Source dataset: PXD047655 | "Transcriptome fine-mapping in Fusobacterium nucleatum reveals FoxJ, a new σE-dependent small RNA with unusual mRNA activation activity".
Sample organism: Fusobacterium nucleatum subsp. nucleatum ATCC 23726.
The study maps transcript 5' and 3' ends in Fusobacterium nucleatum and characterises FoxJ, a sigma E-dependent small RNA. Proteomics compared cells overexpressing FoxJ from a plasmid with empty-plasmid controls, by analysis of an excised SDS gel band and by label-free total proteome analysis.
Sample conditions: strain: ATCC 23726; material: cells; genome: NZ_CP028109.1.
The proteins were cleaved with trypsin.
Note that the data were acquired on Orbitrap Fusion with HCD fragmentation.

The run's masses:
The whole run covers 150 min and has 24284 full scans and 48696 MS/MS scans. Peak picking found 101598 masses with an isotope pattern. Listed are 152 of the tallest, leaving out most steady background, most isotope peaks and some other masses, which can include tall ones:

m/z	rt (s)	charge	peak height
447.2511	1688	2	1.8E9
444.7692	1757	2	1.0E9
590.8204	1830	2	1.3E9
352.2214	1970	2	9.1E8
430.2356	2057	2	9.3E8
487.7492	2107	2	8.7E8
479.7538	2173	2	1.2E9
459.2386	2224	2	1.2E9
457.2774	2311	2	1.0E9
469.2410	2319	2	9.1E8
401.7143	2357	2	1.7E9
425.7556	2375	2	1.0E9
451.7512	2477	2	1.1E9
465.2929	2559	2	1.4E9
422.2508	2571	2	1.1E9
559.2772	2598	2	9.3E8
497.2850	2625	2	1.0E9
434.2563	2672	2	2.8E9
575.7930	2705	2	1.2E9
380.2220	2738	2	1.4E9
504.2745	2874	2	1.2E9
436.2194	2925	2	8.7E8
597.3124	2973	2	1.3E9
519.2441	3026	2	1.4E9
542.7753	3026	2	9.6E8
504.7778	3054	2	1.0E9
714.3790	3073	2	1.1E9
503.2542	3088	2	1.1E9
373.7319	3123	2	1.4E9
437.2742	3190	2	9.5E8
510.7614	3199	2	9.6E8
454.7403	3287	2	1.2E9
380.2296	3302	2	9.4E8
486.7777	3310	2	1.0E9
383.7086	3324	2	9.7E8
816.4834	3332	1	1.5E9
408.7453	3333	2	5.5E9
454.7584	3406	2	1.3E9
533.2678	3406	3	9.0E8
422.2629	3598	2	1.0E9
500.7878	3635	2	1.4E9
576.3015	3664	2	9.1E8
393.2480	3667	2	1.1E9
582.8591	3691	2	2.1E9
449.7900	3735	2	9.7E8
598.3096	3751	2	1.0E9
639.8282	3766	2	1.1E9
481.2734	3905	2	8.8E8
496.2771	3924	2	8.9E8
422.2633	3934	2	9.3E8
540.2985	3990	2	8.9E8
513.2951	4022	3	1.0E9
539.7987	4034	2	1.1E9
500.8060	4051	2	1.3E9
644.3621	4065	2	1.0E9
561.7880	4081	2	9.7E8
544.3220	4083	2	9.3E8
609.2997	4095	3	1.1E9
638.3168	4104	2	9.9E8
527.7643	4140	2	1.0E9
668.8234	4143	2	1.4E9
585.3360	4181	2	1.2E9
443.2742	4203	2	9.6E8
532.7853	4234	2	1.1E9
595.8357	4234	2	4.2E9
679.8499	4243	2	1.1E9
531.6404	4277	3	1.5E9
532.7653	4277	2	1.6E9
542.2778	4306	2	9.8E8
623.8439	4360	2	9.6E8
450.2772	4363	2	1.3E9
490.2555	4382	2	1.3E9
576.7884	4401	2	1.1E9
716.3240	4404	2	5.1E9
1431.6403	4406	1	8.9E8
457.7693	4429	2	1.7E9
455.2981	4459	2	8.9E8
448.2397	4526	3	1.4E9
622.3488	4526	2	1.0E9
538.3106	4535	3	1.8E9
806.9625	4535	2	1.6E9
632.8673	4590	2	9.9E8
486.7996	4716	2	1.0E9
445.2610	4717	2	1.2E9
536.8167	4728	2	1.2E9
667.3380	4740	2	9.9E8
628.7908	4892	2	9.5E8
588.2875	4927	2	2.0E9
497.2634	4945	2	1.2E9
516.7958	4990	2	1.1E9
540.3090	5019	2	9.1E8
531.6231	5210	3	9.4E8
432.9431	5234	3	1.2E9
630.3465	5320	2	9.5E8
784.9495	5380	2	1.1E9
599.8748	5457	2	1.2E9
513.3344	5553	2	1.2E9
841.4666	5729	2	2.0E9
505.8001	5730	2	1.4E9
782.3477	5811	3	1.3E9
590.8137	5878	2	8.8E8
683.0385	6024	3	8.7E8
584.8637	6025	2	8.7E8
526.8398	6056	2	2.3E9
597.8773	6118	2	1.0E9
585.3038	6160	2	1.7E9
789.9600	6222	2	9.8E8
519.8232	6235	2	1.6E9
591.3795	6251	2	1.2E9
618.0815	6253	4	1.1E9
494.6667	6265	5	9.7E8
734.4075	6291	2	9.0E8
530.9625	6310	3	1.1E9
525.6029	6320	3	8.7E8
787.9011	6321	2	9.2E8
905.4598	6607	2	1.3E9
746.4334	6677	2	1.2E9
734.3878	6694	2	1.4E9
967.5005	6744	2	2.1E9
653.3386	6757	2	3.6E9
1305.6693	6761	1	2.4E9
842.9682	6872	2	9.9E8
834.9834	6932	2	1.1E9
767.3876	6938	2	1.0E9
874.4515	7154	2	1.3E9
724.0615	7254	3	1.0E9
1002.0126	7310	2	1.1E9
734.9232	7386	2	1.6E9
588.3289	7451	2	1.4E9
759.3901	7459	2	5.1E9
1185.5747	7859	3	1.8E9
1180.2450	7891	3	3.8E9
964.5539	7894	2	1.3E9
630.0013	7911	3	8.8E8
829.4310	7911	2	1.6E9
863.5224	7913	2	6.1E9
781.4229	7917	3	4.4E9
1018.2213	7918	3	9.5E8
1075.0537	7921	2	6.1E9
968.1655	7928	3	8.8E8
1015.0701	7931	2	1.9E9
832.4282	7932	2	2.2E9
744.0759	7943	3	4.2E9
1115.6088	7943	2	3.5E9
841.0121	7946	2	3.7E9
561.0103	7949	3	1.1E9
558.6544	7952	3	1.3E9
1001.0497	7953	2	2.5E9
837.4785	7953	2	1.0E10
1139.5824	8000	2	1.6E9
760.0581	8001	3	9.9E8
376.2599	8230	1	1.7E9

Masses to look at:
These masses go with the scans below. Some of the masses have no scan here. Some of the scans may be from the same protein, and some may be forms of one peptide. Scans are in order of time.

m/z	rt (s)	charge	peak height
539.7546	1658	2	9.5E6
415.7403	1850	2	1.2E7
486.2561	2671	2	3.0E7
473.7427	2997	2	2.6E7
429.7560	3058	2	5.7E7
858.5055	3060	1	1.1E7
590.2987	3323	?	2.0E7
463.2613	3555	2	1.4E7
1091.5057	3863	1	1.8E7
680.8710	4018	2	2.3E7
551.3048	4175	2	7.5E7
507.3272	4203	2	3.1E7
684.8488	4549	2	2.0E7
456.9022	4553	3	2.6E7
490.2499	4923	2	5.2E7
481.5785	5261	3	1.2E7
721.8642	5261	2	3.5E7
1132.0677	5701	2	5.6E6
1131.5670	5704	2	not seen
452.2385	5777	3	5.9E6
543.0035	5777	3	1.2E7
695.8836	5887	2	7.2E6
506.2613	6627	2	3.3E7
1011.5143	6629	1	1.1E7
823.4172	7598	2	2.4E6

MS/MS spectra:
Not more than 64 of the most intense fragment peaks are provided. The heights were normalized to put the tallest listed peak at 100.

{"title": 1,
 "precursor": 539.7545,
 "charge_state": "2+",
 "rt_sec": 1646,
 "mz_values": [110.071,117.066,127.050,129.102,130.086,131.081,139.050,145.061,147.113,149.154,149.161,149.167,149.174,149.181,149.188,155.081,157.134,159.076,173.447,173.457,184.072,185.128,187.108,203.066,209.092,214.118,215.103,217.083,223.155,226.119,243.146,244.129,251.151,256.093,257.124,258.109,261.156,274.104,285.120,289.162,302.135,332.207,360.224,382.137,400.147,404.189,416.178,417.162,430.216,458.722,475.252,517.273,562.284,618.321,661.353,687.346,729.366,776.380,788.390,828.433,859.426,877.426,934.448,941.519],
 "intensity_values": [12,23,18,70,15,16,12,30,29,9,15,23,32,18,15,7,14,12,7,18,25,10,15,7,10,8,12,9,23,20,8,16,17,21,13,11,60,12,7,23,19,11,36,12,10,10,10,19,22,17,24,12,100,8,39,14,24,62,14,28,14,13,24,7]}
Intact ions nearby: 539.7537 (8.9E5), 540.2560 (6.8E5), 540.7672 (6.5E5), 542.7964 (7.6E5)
Peptide matches: {"GSGTDVSDVNK": 0.99}
Protein: Signal recognition particle protein (ffh, D5RDD1)
Fragment ions: 147.11 (y1), 261.16 (y2), 360.22 (y3), 475.25 (y4), 562.28 (y5), 661.35 (y6), 776.38 (y7), 877.43 (y8), 934.45 (y9), 145.06 (b2), 129.10 (y1-H2O), 130.09 (y1-NH3), 243.15 (y2-H2O), 244.13 (y2-NH3), 430.22 (y8-H2O²⁺), 458.72 (y9-H2O²⁺), 127.05 (b2-H2O), 184.07 (b3-H2O), 285.12 (b4-H2O), 400.15 (b5-H2O), 117.07 (a2), 131.08 (int(GT-CO)), 159.08 (int(GT)), 187.11 (int(VS)), 203.07 (int(SD)), 214.12 (int(VN)), 215.10 (int(DV)), 217.08 (int(TD)), 256.09 (int(GTD-H2O)), 274.10 (int(GTD)), 302.14 (int(DVS)), 416.18 (int(SDVN)), 417.16 (int(DVSD))

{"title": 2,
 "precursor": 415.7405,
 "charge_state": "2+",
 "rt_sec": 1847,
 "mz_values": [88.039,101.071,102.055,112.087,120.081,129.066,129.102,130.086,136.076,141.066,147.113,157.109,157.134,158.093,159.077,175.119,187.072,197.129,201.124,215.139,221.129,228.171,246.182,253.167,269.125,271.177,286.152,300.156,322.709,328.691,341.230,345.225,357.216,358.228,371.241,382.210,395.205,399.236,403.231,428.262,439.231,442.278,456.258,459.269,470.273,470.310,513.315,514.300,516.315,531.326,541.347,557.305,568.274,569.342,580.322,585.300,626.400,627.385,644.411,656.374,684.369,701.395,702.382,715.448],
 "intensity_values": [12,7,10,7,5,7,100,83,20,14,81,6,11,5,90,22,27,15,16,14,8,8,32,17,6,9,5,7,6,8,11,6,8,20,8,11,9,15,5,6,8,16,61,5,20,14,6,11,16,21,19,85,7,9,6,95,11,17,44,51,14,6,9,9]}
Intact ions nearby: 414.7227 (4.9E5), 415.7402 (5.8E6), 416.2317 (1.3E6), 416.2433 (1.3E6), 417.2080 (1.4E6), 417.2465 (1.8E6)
Peptide matches: {"DALREVK": 0.99}
Protein: Signal recognition particle protein (ffh, D5RDD1)
Fragment ions: 147.11 (y1), 246.18 (y2), 531.33 (y4), 644.41 (y5), 322.71 (y5²⁺), 715.45 (y6), 358.23 (y6²⁺), 187.07 (b2), 300.16 (b3), 456.26 (b4), 585.30 (b5), 684.37 (b6), 129.10 (y1-H2O), 130.09 (y1-NH3), 228.17 (y2-H2O), 357.22 (y3-H2O), 513.32 (y4-H2O), 514.30 (y4-NH3), 626.40 (y5-H2O), 627.39 (y5-NH3), 439.23 (b4-NH3), 568.27 (b5-NH3), 88.04 (a1), 159.08 (a2), 428.26 (a4), 557.31 (a5), 656.37 (a6), 286.15 (int(RE)), 341.23 (int(ALR)), 399.24 (int(LRE)), 470.27 (int(ALRE)), 102.06 (imm E), 112.09 (imm R-NH3)

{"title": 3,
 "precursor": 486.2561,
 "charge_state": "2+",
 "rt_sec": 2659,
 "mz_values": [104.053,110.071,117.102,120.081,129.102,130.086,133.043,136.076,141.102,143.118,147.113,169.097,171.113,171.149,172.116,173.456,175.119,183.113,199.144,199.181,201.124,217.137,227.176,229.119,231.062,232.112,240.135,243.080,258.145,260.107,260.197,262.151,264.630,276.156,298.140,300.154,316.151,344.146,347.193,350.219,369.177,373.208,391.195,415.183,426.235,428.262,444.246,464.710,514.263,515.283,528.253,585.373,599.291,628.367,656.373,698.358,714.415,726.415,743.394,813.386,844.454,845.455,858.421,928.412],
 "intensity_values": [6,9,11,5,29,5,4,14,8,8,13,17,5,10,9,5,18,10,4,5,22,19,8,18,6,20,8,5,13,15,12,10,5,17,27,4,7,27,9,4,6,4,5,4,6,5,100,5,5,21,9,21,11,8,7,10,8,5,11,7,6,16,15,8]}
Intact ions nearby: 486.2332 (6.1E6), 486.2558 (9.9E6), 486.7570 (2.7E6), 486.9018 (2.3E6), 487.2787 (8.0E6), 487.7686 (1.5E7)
Peptide matches: {"IDDLAPAEK": 0.99}
Protein: Signal recognition particle protein (ffh, D5RDD1)
Fragment ions: 147.11 (y1), 276.16 (y2), 347.19 (y3), 444.25 (y4), 515.28 (y5), 258.15 (y5²⁺), 628.37 (y6), 743.39 (y7), 858.42 (y8), 229.12 (b2), 344.15 (b3), 129.10 (y1-H2O), 130.09 (y1-NH3), 426.24 (y4-H2O), 201.12 (a2), 316.15 (a3), 240.14 (int(APA)), 298.14 (int(PAE)), 300.15 (int(DLA)), 369.18 (int(APAE)), 415.18 (int(DDLA))

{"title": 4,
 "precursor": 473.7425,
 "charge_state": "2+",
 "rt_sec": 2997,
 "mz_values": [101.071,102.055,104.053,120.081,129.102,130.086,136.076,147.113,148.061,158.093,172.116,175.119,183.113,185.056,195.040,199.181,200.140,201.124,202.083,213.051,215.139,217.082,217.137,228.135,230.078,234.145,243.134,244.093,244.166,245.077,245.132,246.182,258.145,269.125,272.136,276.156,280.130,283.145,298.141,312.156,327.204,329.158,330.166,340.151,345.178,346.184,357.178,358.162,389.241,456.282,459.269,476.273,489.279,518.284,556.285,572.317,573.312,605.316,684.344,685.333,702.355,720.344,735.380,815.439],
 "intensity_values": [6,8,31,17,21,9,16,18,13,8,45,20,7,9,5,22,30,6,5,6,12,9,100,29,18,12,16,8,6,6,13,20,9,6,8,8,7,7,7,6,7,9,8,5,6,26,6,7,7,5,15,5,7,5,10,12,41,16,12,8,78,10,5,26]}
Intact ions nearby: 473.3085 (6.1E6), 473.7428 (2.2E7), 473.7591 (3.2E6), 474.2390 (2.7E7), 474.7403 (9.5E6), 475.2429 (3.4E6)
Peptide matches: {"MLENLGNR": 0.99}
Protein: Signal recognition particle protein (ffh, D5RDD1)
Fragment ions: 175.12 (y1), 346.18 (y3), 459.27 (y4), 573.31 (y5), 702.36 (y6), 815.44 (y7), 245.13 (b2), 158.09 (y1-NH3), 272.14 (y2-NH3), 329.16 (y3-NH3), 556.29 (y5-NH3), 684.34 (y6-H2O), 685.33 (y6-NH3), 217.14 (a2), 200.14 (int(NL-CO)), 215.14 (int(LE-CO)), 228.14 (int(NL)), 243.13 (int(LE)), 244.09 (int(EN)), 357.18 (int(LEN)), 102.06 (imm E), 104.05 (imm M)

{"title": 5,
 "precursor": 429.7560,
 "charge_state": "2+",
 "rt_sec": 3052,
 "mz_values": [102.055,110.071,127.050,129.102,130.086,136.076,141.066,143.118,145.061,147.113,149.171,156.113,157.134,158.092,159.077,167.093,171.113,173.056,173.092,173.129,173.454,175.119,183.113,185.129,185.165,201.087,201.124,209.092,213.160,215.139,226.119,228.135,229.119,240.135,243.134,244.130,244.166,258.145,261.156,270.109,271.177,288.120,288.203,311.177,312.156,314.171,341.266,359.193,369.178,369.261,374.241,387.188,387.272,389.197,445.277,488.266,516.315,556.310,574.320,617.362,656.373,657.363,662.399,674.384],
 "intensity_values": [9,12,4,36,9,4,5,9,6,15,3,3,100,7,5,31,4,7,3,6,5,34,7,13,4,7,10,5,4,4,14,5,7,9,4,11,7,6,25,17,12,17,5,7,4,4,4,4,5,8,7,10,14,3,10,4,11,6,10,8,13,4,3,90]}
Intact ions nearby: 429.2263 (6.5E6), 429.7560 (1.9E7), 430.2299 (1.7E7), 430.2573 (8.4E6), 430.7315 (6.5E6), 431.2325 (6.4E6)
Peptide matches: {"AIGTEVIR": 0.99}
Protein: Signal recognition particle protein (ffh, D5RDD1)
Fragment ions: 175.12 (y1), 288.20 (y2), 387.27 (y3), 516.32 (y4), 617.36 (y5), 674.38 (y6), 185.13 (b2), 158.09 (y1-NH3), 271.18 (y2-NH3), 369.26 (y3-H2O), 656.37 (y6-H2O), 657.36 (y6-NH3), 157.13 (a2), 141.07 (int(GT-H2O)), 143.12 (int(IG-CO)), 159.08 (int(GT)), 171.11 (int(IG)), 185.17 (int(VI-CO)), 201.12 (int(EV-CO)), 213.16 (int(VI)), 229.12 (int(EV)), 270.11 (int(GTE-H2O)), 288.12 (int(GTE)), 387.19 (int(GTEV)), 102.06 (imm E)

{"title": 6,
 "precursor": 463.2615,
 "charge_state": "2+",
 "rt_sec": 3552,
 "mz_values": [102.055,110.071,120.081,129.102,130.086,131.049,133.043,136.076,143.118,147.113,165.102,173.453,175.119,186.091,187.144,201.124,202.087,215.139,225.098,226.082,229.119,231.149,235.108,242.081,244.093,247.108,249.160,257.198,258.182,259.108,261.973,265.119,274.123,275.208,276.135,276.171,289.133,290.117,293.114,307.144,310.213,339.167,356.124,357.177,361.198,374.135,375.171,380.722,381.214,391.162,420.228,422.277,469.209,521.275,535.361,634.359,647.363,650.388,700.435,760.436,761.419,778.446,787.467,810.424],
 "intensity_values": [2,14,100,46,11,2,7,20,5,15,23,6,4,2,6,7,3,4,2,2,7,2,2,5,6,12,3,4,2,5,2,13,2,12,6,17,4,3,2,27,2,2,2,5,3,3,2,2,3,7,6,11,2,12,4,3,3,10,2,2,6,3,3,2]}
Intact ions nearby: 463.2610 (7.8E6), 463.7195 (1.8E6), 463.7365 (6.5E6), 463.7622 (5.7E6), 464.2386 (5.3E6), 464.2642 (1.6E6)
Peptide matches: {"FQDIFKK": 0.99}
Protein: Signal recognition particle protein (ffh, D5RDD1)
Fragment ions: 147.11 (y1), 275.21 (y2), 422.28 (y3), 535.36 (y4), 650.39 (y5), 778.45 (y6), 276.14 (b2), 391.16 (b3), 129.10 (y1-H2O), 130.09 (y1-NH3), 257.20 (y2-H2O), 258.18 (y2-NH3), 760.44 (y6-H2O), 761.42 (y6-NH3), 380.72 (y6-H2O²⁺), 381.21 (y6-NH3²⁺), 259.11 (b2-NH3), 374.14 (b3-NH3), 357.18 (int(QDI)), 120.08 (imm F)

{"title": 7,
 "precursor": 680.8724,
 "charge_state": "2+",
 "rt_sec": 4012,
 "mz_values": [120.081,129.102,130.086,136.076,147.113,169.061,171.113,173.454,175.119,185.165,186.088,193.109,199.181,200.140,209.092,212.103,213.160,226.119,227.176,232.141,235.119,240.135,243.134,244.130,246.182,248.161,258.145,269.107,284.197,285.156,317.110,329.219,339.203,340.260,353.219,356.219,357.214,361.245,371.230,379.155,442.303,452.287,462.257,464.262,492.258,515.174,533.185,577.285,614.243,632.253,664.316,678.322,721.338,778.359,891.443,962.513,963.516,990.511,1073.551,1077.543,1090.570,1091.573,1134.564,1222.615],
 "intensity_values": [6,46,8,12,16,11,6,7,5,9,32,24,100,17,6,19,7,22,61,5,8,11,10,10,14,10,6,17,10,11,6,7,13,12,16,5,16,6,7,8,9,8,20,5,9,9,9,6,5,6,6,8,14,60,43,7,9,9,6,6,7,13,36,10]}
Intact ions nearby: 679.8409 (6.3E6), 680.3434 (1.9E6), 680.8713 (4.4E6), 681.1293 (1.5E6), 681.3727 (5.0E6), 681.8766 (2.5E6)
Peptide matches: {"LIGSVIGGSDSEVK": 0.50, "IIGSVIGGSDSEVK": 0.50}
Leucine and isoleucine cannot be told apart here.
Protein: Lipoprotein (HMPREF0397_1037, D5RCV2)
Fragment ions for the leading candidate: 147.11 (y1), 246.18 (y2), 462.26 (y4), 577.29 (y5), 664.32 (y6), 721.34 (y7), 778.36 (y8), 891.44 (y9), 990.51 (y10), 1077.54 (y11), 1134.56 (y12), 227.18 (b2), 284.20 (b3), 371.23 (b4), 129.10 (y1-H2O), 130.09 (y1-NH3), 357.21 (y3-H2O), 353.22 (b4-H2O), 452.29 (b5-H2O), 199.18 (a2), 171.11 (int(IG)), 185.17 (int(VI-CO)), 213.16 (int(VI)), 226.12 (int(GSV-H2O)), 240.14 (int(IGS-H2O)), 244.13 (int(GSV)), 258.15 (int(IGS)), 317.11 (int(GGSD))

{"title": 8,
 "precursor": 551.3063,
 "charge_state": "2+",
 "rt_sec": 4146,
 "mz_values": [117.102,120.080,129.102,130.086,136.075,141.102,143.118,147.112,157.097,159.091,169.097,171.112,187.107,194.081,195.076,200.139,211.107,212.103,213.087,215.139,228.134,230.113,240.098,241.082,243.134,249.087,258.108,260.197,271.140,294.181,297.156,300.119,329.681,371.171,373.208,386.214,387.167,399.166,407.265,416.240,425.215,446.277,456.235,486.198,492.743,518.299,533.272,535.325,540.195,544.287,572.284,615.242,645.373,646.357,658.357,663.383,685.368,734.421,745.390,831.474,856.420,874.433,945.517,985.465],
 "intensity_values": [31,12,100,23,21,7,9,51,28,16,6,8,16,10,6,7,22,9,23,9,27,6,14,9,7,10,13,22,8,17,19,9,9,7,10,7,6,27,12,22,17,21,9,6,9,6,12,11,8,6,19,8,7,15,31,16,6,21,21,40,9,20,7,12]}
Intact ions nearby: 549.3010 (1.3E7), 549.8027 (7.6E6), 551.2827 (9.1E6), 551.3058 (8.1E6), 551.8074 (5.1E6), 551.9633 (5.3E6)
Peptide matches: {"GVNPAQQFIK": 0.99}
Protein: Signal recognition particle protein (ffh, D5RDD1)
Fragment ions: 147.11 (y1), 260.20 (y2), 407.27 (y3), 535.33 (y4), 663.38 (y5), 734.42 (y6), 831.47 (y7), 416.24 (y7²⁺), 945.52 (y8), 157.10 (b2), 271.14 (b3), 130.09 (y1-NH3), 518.30 (y4-NH3), 646.36 (y5-NH3), 129.10 (a2), 297.16 (int(PAQ)), 425.22 (int(PAQQ)), 572.28 (int(PAQQF)), 685.37 (int(PAQQFI)), 120.08 (imm F)
Apparently also in the isolation window: VQESPDWLK (2+), giving 228.13 (b2), 446.28 (y3), 658.36 (y5), 745.39 (y6), 874.43 (y7)

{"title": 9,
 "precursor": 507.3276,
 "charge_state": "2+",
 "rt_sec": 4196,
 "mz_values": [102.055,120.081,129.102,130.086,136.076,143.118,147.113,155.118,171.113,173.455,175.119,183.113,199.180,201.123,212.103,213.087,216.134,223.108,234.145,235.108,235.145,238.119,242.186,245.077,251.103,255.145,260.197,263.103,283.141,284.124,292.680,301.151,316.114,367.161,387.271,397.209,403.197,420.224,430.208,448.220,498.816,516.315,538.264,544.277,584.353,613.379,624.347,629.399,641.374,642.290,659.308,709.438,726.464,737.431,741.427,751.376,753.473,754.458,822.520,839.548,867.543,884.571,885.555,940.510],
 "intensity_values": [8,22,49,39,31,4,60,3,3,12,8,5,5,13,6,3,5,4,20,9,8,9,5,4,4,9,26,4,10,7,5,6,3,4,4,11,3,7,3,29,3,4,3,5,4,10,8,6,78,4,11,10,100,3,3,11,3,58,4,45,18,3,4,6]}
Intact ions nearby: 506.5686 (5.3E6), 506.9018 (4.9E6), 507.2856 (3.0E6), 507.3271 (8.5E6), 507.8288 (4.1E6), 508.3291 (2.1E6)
Peptide matches: {"RLGSLGGILK": 0.65, "KERNILLK": 0.25}
Another sequence also explains some of the peaks.
Protein: Signal recognition particle protein (ffh, D5RDD1), if the peptide is right
Fragment ions for the leading candidate: 147.11 (y1), 260.20 (y2), 584.35 (b6), 292.68 (b6²⁺), 641.37 (b7), 754.46 (b8), 867.54 (b9), 129.10 (y1-H2O), 130.09 (y1-NH3), 242.19 (y2-H2O), 624.35 (b7-NH3), 737.43 (b8-NH3), 613.38 (a7), 726.46 (a8), 839.55 (a9), 498.82 (p-NH3²⁺), 143.12 (int(LG-CO)), 171.11 (int(LG)), 183.11 (int(SL-H2O)), 201.12 (int(SL))

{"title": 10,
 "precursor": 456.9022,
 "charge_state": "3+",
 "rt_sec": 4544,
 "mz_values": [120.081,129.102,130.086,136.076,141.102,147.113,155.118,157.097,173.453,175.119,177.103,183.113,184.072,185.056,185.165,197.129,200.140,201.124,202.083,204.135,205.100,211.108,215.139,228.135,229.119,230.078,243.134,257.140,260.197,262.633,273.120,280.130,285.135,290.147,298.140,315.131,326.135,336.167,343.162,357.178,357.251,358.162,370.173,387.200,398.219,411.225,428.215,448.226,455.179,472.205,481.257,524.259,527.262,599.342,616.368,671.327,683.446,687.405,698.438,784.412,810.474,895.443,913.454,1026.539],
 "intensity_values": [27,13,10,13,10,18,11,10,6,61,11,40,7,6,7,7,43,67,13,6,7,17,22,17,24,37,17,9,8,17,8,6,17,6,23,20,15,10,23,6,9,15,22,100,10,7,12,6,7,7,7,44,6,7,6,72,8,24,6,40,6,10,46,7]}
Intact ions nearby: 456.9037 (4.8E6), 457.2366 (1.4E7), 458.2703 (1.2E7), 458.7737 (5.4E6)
Peptide matches: {"LNDIEIFHPDR": 0.99}
Protein: Signal recognition particle protein (ffh, D5RDD1)
Fragment ions: 175.12 (y1), 290.15 (y2), 387.20 (y3), 524.26 (y4), 262.63 (y4²⁺), 671.33 (y5), 336.17 (y5²⁺), 784.41 (y6), 913.45 (y7), 1026.54 (y8), 228.14 (b2), 343.16 (b3), 273.12 (y2-NH3), 370.17 (y3-NH3), 895.44 (y7-H2O), 448.23 (y7-H2O²⁺), 211.11 (b2-NH3), 326.14 (b3-NH3), 200.14 (a2), 201.12 (int(DI-CO)), 202.08 (int(ND-CO)), 215.14 (int(IE-CO)), 229.12 (int(DI)), 230.08 (int(ND)), 243.13 (int(IE)), 257.14 (int(FH-CO)), 285.14 (int(FH)), 358.16 (int(DIE)), 398.22 (int(IFH)), 472.21 (int(NDIE)), 527.26 (int(EIFH)), 120.08 (imm F)

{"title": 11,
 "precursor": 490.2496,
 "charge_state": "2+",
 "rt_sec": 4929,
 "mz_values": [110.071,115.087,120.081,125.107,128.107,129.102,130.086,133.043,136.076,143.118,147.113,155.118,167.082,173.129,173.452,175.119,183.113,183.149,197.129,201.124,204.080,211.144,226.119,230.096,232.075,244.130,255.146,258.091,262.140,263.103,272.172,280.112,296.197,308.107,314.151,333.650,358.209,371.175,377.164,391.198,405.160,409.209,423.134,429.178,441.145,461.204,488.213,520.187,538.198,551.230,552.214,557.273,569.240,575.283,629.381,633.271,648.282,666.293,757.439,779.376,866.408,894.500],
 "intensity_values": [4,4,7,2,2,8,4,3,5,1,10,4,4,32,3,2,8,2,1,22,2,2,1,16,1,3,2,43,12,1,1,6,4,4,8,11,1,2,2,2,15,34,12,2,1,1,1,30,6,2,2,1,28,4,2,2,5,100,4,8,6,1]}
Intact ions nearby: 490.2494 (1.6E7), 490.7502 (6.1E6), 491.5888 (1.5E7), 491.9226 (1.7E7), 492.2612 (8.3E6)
Peptide matches: {"LSIPC(+57.02)FDK": 0.99}
Protein: Lipoprotein (HMPREF0397_1037, D5RCV2)
Fragment ions: 147.11 (y1), 262.14 (y2), 409.21 (y3), 569.24 (y4), 666.29 (y5), 333.65 (y5²⁺), 779.38 (y6), 866.41 (y7), 201.12 (b2), 129.10 (y1-H2O), 130.09 (y1-NH3), 244.13 (y2-H2O), 391.20 (y3-H2O), 551.23 (y4-H2O), 552.21 (y4-NH3), 648.28 (y5-H2O), 183.11 (b2-H2O), 296.20 (b3-H2O), 173.13 (a2), 183.15 (int(IP-CO)), 211.14 (int(IP)), 230.10 (int(PC(+57.02)-CO)), 258.09 (int(PC(+57.02))), 263.10 (int(FD)), 280.11 (int(C(+57.02)F-CO)), 308.11 (int(C(+57.02)F)), 371.18 (int(IPC(+57.02))), 405.16 (int(PC(+57.02)F)), 423.13 (int(C(+57.02)FD)), 520.19 (int(PC(+57.02)FD)), 120.08 (imm F), 133.04 (imm C(cam))

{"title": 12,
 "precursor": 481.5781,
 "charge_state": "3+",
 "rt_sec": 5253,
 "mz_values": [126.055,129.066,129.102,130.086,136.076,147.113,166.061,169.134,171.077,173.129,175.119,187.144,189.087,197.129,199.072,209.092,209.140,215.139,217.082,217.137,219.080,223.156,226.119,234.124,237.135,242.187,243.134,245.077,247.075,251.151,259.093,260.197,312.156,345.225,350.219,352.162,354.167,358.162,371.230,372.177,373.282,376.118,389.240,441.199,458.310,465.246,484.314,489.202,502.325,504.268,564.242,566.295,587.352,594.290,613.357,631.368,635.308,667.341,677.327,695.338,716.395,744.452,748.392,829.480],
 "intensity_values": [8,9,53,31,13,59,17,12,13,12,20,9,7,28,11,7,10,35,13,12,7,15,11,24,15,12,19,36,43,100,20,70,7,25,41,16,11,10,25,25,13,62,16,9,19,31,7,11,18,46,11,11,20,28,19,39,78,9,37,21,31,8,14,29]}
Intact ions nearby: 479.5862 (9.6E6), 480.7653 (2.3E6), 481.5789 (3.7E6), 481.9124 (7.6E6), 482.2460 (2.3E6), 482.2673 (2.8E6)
Peptide matches: {"LHVDETLMDELK": 0.99}
Protein: Signal recognition particle protein (ffh, D5RDD1)
Fragment ions: 147.11 (y1), 260.20 (y2), 389.24 (y3), 504.27 (y4), 635.31 (y5), 748.39 (y6), 251.15 (b2), 350.22 (b3), 465.25 (b4), 594.29 (b5), 695.34 (b6), 129.10 (y1-H2O), 130.09 (y1-NH3), 242.19 (y2-H2O), 371.23 (y3-H2O), 677.33 (b6-H2O), 223.16 (a2), 566.30 (a5), 667.34 (a6), 187.14 (int(TL-CO)), 197.13 (int(TL-H2O)), 209.14 (int(HV-CO)), 215.14 (int(TL)), 217.08 (int(DE-CO)), 219.08 (int(MD-CO)), 237.14 (int(HV)), 245.08 (int(DE)), 247.08 (int(MD)), 352.16 (int(HVD)), 358.16 (int(DEL)), 376.12 (int(MDE)), 489.20 (int(LMDE))
Apparently also in the isolation window: EIMNKLEELGIR (3+), giving 175.12 (y1), 243.13 (b2), 345.23 (y3), 458.31 (y4), 587.35 (y5), 716.40 (y6), 829.48 (y7)

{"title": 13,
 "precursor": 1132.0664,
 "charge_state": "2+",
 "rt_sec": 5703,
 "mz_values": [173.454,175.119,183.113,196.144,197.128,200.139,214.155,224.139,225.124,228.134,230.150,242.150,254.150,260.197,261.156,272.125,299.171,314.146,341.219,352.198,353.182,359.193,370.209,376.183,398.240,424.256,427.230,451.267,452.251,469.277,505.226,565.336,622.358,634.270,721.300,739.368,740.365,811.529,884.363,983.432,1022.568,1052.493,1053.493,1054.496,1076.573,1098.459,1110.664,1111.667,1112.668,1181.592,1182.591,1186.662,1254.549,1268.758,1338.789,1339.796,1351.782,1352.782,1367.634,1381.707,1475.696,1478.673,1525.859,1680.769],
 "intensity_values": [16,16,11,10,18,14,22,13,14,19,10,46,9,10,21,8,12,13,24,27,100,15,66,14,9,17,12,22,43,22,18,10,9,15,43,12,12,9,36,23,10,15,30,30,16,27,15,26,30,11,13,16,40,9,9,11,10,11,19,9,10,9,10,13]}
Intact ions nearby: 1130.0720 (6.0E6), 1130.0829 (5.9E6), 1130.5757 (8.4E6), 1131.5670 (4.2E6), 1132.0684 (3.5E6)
Peptide matches: {"QLQVLGQQIGVDVYSEEDNK with an M+1 precursor": 0.90}
Protein: Signal recognition particle protein (ffh, D5RDD1)
Fragment ions: 261.16 (y2), 376.18 (y3), 505.23 (y4), 634.27 (y5), 721.30 (y6), 884.36 (y7), 983.43 (y8), 1098.46 (y9), 1254.55 (y11), 1367.63 (y12), 1680.77 (y15), 242.15 (b2), 370.21 (b3), 469.28 (b4), 1478.67 (y13-NH3), 224.14 (b2-H2O), 225.12 (b2-NH3), 352.20 (b3-H2O), 353.18 (b3-NH3), 451.27 (b4-H2O), 452.25 (b4-NH3), 565.34 (b5-NH3), 622.36 (b6-NH3), 214.16 (a2), 200.14 (int(QV-CO)), 228.13 (int(QV)), 272.13 (int(GVD)), 299.17 (int(LGQ)), 314.15 (int(GQQ)), 341.22 (int(LQV)), 398.24 (int(QVLG)), 427.23 (int(LGQQ))

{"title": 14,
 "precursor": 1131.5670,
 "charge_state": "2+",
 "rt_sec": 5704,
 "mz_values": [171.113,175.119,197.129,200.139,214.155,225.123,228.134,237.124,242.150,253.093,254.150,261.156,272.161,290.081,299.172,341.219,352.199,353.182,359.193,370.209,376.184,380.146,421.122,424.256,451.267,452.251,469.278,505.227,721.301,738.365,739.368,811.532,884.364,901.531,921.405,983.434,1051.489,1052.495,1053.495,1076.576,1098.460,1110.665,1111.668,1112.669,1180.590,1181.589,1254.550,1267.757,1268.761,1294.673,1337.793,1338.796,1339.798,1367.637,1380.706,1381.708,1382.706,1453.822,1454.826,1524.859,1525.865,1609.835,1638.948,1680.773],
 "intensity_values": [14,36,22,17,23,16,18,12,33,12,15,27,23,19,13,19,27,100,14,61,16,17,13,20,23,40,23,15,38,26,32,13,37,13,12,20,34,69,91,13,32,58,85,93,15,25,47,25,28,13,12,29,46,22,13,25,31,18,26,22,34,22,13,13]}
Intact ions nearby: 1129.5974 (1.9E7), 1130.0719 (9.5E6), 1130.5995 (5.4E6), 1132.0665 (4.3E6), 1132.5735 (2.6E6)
Peptide matches: {"QLQVLGQQIGVDVYSEEDNK": 0.99}
Protein: Signal recognition particle protein (ffh, D5RDD1)
Fragment ions: 261.16 (y2), 376.18 (y3), 505.23 (y4), 721.30 (y6), 884.36 (y7), 983.43 (y8), 1098.46 (y9), 1254.55 (y11), 1367.64 (y12), 1680.77 (y15), 242.15 (b2), 370.21 (b3), 469.28 (b4), 225.12 (b2-NH3), 352.20 (b3-H2O), 353.18 (b3-NH3), 451.27 (b4-H2O), 452.25 (b4-NH3), 214.16 (a2), 299.17 (int(LGQ)), 341.22 (int(LQV)), 380.15 (int(YSE))

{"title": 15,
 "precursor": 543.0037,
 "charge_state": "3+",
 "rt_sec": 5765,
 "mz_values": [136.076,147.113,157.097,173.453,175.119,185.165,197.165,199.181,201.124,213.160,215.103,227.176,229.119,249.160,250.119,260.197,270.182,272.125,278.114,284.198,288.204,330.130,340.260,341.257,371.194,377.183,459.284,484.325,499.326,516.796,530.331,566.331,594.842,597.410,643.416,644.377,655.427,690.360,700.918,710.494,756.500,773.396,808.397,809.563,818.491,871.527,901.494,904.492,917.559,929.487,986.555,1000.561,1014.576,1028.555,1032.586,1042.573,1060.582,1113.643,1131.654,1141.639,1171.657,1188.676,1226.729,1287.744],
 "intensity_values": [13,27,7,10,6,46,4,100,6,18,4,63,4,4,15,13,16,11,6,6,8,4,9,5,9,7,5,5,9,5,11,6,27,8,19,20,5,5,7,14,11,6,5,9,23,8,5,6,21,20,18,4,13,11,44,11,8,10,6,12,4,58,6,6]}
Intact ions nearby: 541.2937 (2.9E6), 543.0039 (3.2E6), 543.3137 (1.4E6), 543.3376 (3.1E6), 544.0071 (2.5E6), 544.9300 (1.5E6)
Peptide matches: {"LLLVGVDVYRPAAIK": 0.99}
Protein: Signal recognition particle protein (ffh, D5RDD1)
Fragment ions: 147.11 (y1), 260.20 (y2), 499.33 (y5), 655.43 (y6), 818.49 (y7), 917.56 (y8), 459.28 (y8²⁺), 1032.59 (y9), 516.80 (y9²⁺), 1131.65 (y10), 566.33 (y10²⁺), 1188.68 (y11), 594.84 (y11²⁺), 1287.74 (y12), 644.38 (y12²⁺), 700.92 (y13²⁺), 227.18 (b2), 340.26 (b3), 1014.58 (y9-H2O), 1113.64 (y10-H2O), 1171.66 (y11-NH3), 199.18 (a2), 157.10 (int(VG)), 185.17 (int(LV-CO)), 213.16 (int(LV)), 215.10 (int(VD)), 270.18 (int(LVG)), 272.13 (int(GVD)), 371.19 (int(VGVD)), 136.08 (imm Y)

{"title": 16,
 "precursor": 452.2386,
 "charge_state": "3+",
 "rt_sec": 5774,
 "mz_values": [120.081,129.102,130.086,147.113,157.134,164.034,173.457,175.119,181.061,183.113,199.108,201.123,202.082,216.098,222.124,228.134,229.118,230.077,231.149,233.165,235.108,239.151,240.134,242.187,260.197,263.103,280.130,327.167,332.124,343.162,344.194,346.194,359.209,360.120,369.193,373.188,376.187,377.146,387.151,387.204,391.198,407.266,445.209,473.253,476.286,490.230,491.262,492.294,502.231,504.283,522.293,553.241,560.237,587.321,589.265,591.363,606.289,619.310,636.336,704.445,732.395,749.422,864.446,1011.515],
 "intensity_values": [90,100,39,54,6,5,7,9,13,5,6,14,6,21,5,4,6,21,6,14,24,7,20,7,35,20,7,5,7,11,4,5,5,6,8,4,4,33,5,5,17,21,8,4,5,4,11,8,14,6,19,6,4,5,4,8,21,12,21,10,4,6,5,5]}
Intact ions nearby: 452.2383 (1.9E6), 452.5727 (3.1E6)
Peptide matches: {"SQKFDLNDFLK": 0.99}
Protein: Signal recognition particle protein (ffh, D5RDD1)
Fragment ions: 147.11 (y1), 260.20 (y2), 407.27 (y3), 522.29 (y4), 636.34 (y5), 749.42 (y6), 864.45 (y7), 1011.52 (y8), 216.10 (b2), 344.19 (b3), 491.26 (b4), 606.29 (b5), 129.10 (y1-H2O), 130.09 (y1-NH3), 242.19 (y2-H2O), 504.28 (y4-H2O), 619.31 (y5-NH3), 732.40 (y6-NH3), 327.17 (b3-NH3), 473.25 (b4-H2O), 589.27 (b5-NH3), 201.12 (int(DL-CO)), 202.08 (int(ND-CO)), 228.13 (int(LN)), 229.12 (int(DL)), 230.08 (int(ND)), 235.11 (int(FD-CO)), 263.10 (int(FD)), 343.16 (int(DLN)), 376.19 (int(FDL)), 377.15 (int(NDF)), 391.20 (int(KFD)), 490.23 (int(FDLN)), 120.08 (imm F)

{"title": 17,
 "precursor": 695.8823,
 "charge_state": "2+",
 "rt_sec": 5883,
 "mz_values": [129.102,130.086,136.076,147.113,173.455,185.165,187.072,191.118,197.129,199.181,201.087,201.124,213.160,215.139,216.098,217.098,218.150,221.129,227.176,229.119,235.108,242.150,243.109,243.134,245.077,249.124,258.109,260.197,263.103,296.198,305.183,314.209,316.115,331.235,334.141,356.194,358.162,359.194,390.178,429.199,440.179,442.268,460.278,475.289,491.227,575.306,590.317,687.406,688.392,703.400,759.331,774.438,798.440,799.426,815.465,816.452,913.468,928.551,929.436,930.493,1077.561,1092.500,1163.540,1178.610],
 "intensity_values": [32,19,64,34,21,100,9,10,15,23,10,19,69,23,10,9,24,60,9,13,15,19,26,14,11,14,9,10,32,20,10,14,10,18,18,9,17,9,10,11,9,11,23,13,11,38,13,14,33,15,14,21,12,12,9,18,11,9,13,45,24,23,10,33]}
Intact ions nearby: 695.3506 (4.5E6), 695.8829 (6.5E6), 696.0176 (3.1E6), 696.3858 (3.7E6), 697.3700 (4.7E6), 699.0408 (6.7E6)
Peptide matches: {"VLTFNQIDELAK": 0.99}
Protein: tRNA threonylcarbamoyladenosine biosynthesis protein TsaE (HMPREF0397_1604, D5REG9)
Fragment ions: 147.11 (y1), 218.15 (y2), 331.24 (y3), 460.28 (y4), 575.31 (y5), 688.39 (y6), 930.49 (y8), 1077.56 (y9), 1178.61 (y10), 213.16 (b2), 314.21 (b3), 129.10 (y1-H2O), 130.09 (y1-NH3), 201.12 (y2-NH3), 442.27 (y4-H2O), 296.20 (b3-H2O), 185.17 (a2), 197.13 (int(LT-H2O)), 215.14 (int(LT)), 221.13 (int(TF-CO)), 229.12 (int(ID)), 242.15 (int(QI)), 243.11 (int(NQ)), 243.13 (int(EL)), 245.08 (int(DE)), 249.12 (int(TF)), 356.19 (int(NQI)), 358.16 (int(IDE)), 390.18 (int(FNQ)), 429.20 (int(DELA)), 491.23 (int(TFNQ))

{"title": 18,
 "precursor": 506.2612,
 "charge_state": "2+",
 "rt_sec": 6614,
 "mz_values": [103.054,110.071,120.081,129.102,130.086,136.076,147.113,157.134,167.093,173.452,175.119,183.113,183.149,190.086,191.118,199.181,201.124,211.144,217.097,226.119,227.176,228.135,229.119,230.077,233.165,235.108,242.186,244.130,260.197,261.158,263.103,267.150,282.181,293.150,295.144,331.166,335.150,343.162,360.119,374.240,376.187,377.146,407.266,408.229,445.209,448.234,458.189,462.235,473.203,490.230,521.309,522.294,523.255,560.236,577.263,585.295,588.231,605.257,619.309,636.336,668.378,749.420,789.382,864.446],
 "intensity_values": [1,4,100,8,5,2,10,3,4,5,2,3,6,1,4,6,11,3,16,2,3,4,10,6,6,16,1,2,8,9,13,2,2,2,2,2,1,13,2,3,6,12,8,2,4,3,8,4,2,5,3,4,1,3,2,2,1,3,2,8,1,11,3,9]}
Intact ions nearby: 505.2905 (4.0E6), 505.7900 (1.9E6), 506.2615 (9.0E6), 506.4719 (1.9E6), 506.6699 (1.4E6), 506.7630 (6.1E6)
Against scan 16, the neutral mass is about 343.19 Da lighter. The peaks in common include that scan's y1, y2, y3, y4, y5, y6 and y7. Shifted by that mass: scan 16's b5 to 263.10 (b2 here).
Peptide matches: {"FDLNDFLK": 0.99}
Protein: Signal recognition particle protein (ffh, D5RDD1)
Fragment ions: 147.11 (y1), 260.20 (y2), 407.27 (y3), 522.29 (y4), 636.34 (y5), 749.42 (y6), 864.45 (y7), 263.10 (b2), 376.19 (b3), 490.23 (b4), 605.26 (b5), 129.10 (y1-H2O), 130.09 (y1-NH3), 242.19 (y2-H2O), 619.31 (y5-NH3), 473.20 (b4-NH3), 588.23 (b5-NH3), 235.11 (a2), 462.24 (a4), 577.26 (a5), 201.12 (int(DL-CO)), 228.14 (int(LN)), 229.12 (int(DL)), 230.08 (int(ND)), 233.17 (int(FL-CO)), 261.16 (int(FL)), 343.16 (int(DLN)), 377.15 (int(NDF)), 458.19 (int(DLND)), 120.08 (imm F)

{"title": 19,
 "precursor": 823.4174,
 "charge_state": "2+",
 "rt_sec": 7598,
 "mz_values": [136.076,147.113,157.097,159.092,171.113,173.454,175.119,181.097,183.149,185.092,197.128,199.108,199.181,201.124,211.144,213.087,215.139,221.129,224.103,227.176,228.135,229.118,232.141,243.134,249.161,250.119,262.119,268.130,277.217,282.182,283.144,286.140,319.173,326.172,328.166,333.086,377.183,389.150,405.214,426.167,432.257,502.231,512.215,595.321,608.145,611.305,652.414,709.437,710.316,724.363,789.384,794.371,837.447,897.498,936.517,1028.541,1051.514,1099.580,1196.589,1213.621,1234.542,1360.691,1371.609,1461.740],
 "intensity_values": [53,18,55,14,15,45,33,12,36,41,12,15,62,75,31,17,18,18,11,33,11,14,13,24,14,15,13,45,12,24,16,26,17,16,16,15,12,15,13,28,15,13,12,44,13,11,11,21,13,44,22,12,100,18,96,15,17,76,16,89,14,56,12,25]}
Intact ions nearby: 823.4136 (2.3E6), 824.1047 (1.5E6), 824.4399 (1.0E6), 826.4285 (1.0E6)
Peptide matches: {"SPTFNYVLEYLSGR": 0.99}
Protein: tRNA threonylcarbamoyladenosine biosynthesis protein TsaE (HMPREF0397_1604, D5REG9)
Fragment ions: 175.12 (y1), 232.14 (y2), 319.17 (y3), 432.26 (y4), 595.32 (y5), 724.36 (y6), 837.45 (y7), 936.52 (y8), 1099.58 (y9), 1213.62 (y10), 1360.69 (y11), 1461.74 (y12), 185.09 (b2), 286.14 (b3), 710.32 (b6), 1051.51 (b9), 1196.59 (y10-NH3), 268.13 (b3-H2O), 157.10 (a2), 171.11 (int(PT-CO)), 181.10 (int(PT-H2O)), 199.11 (int(PT)), 201.12 (int(LS)), 215.14 (int(LE-CO)), 243.13 (int(LE)), 262.12 (int(FN)), 377.18 (int(NYV)), 136.08 (imm Y)

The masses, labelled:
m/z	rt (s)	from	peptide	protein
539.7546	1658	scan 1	GSGTDVSDVNK	ffh
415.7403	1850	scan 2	DALREVK	ffh
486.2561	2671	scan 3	IDDLAPAEK	ffh
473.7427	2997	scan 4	MLENLGNR	ffh
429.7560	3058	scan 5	AIGTEVIR	ffh
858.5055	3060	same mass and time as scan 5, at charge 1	AIGTEVIR	ffh
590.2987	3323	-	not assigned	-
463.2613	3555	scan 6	FQDIFKK	ffh
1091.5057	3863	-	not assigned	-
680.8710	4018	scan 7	LIGSVIGGSDSEVK (I or L uncertain)	Lipoprotein (D5RCV2)
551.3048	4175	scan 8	GVNPAQQFIK	ffh
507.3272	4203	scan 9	RLGSLGGILK (uncertain)	ffh, if the peptide is right
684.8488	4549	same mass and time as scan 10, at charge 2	LNDIEIFHPDR	ffh
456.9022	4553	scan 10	LNDIEIFHPDR	ffh
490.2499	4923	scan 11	LSIPC(+57.02)FDK	Lipoprotein (D5RCV2)
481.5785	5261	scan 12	LHVDETLMDELK	ffh
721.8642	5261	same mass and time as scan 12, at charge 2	LHVDETLMDELK	ffh
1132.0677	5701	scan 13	QLQVLGQQIGVDVYSEEDNK with an M+1 precursor	ffh
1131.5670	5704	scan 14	QLQVLGQQIGVDVYSEEDNK	ffh
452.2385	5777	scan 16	SQKFDLNDFLK	ffh
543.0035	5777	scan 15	LLLVGVDVYRPAAIK	ffh
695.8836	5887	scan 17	VLTFNQIDELAK	tRNA threonylcarbamoyladenosine biosynthesis protein TsaE (D5REG9)
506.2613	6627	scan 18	FDLNDFLK	ffh
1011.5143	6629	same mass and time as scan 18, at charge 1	FDLNDFLK	ffh
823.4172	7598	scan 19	SPTFNYVLEYLSGR	tRNA threonylcarbamoyladenosine biosynthesis protein TsaE (D5REG9)

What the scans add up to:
- Scans 1, 2, 3, 4, 5, 6, 8, 10, 12, 13, 14, 15, 16 and 18: 13 peptides of Signal recognition particle protein (ffh, D5RDD1). These scans cover residues 1-15, 29-35, 59-76, 131-165, 194-205, 278-288, 324-334, 358-366 and 400-410 of its 444 residues. Scan 9 may belong here too.
- Scans 7 and 11: 2 peptides of Lipoprotein (HMPREF0397_1037, D5RCV2). These scans cover residues 50-63 and 101-108 of its 153 residues.
- Scans 17 and 19: 2 peptides of tRNA threonylcarbamoyladenosine biosynthesis protein TsaE (HMPREF0397_1604, D5REG9). These scans cover residues 4-15 and 56-69 of its 153 residues.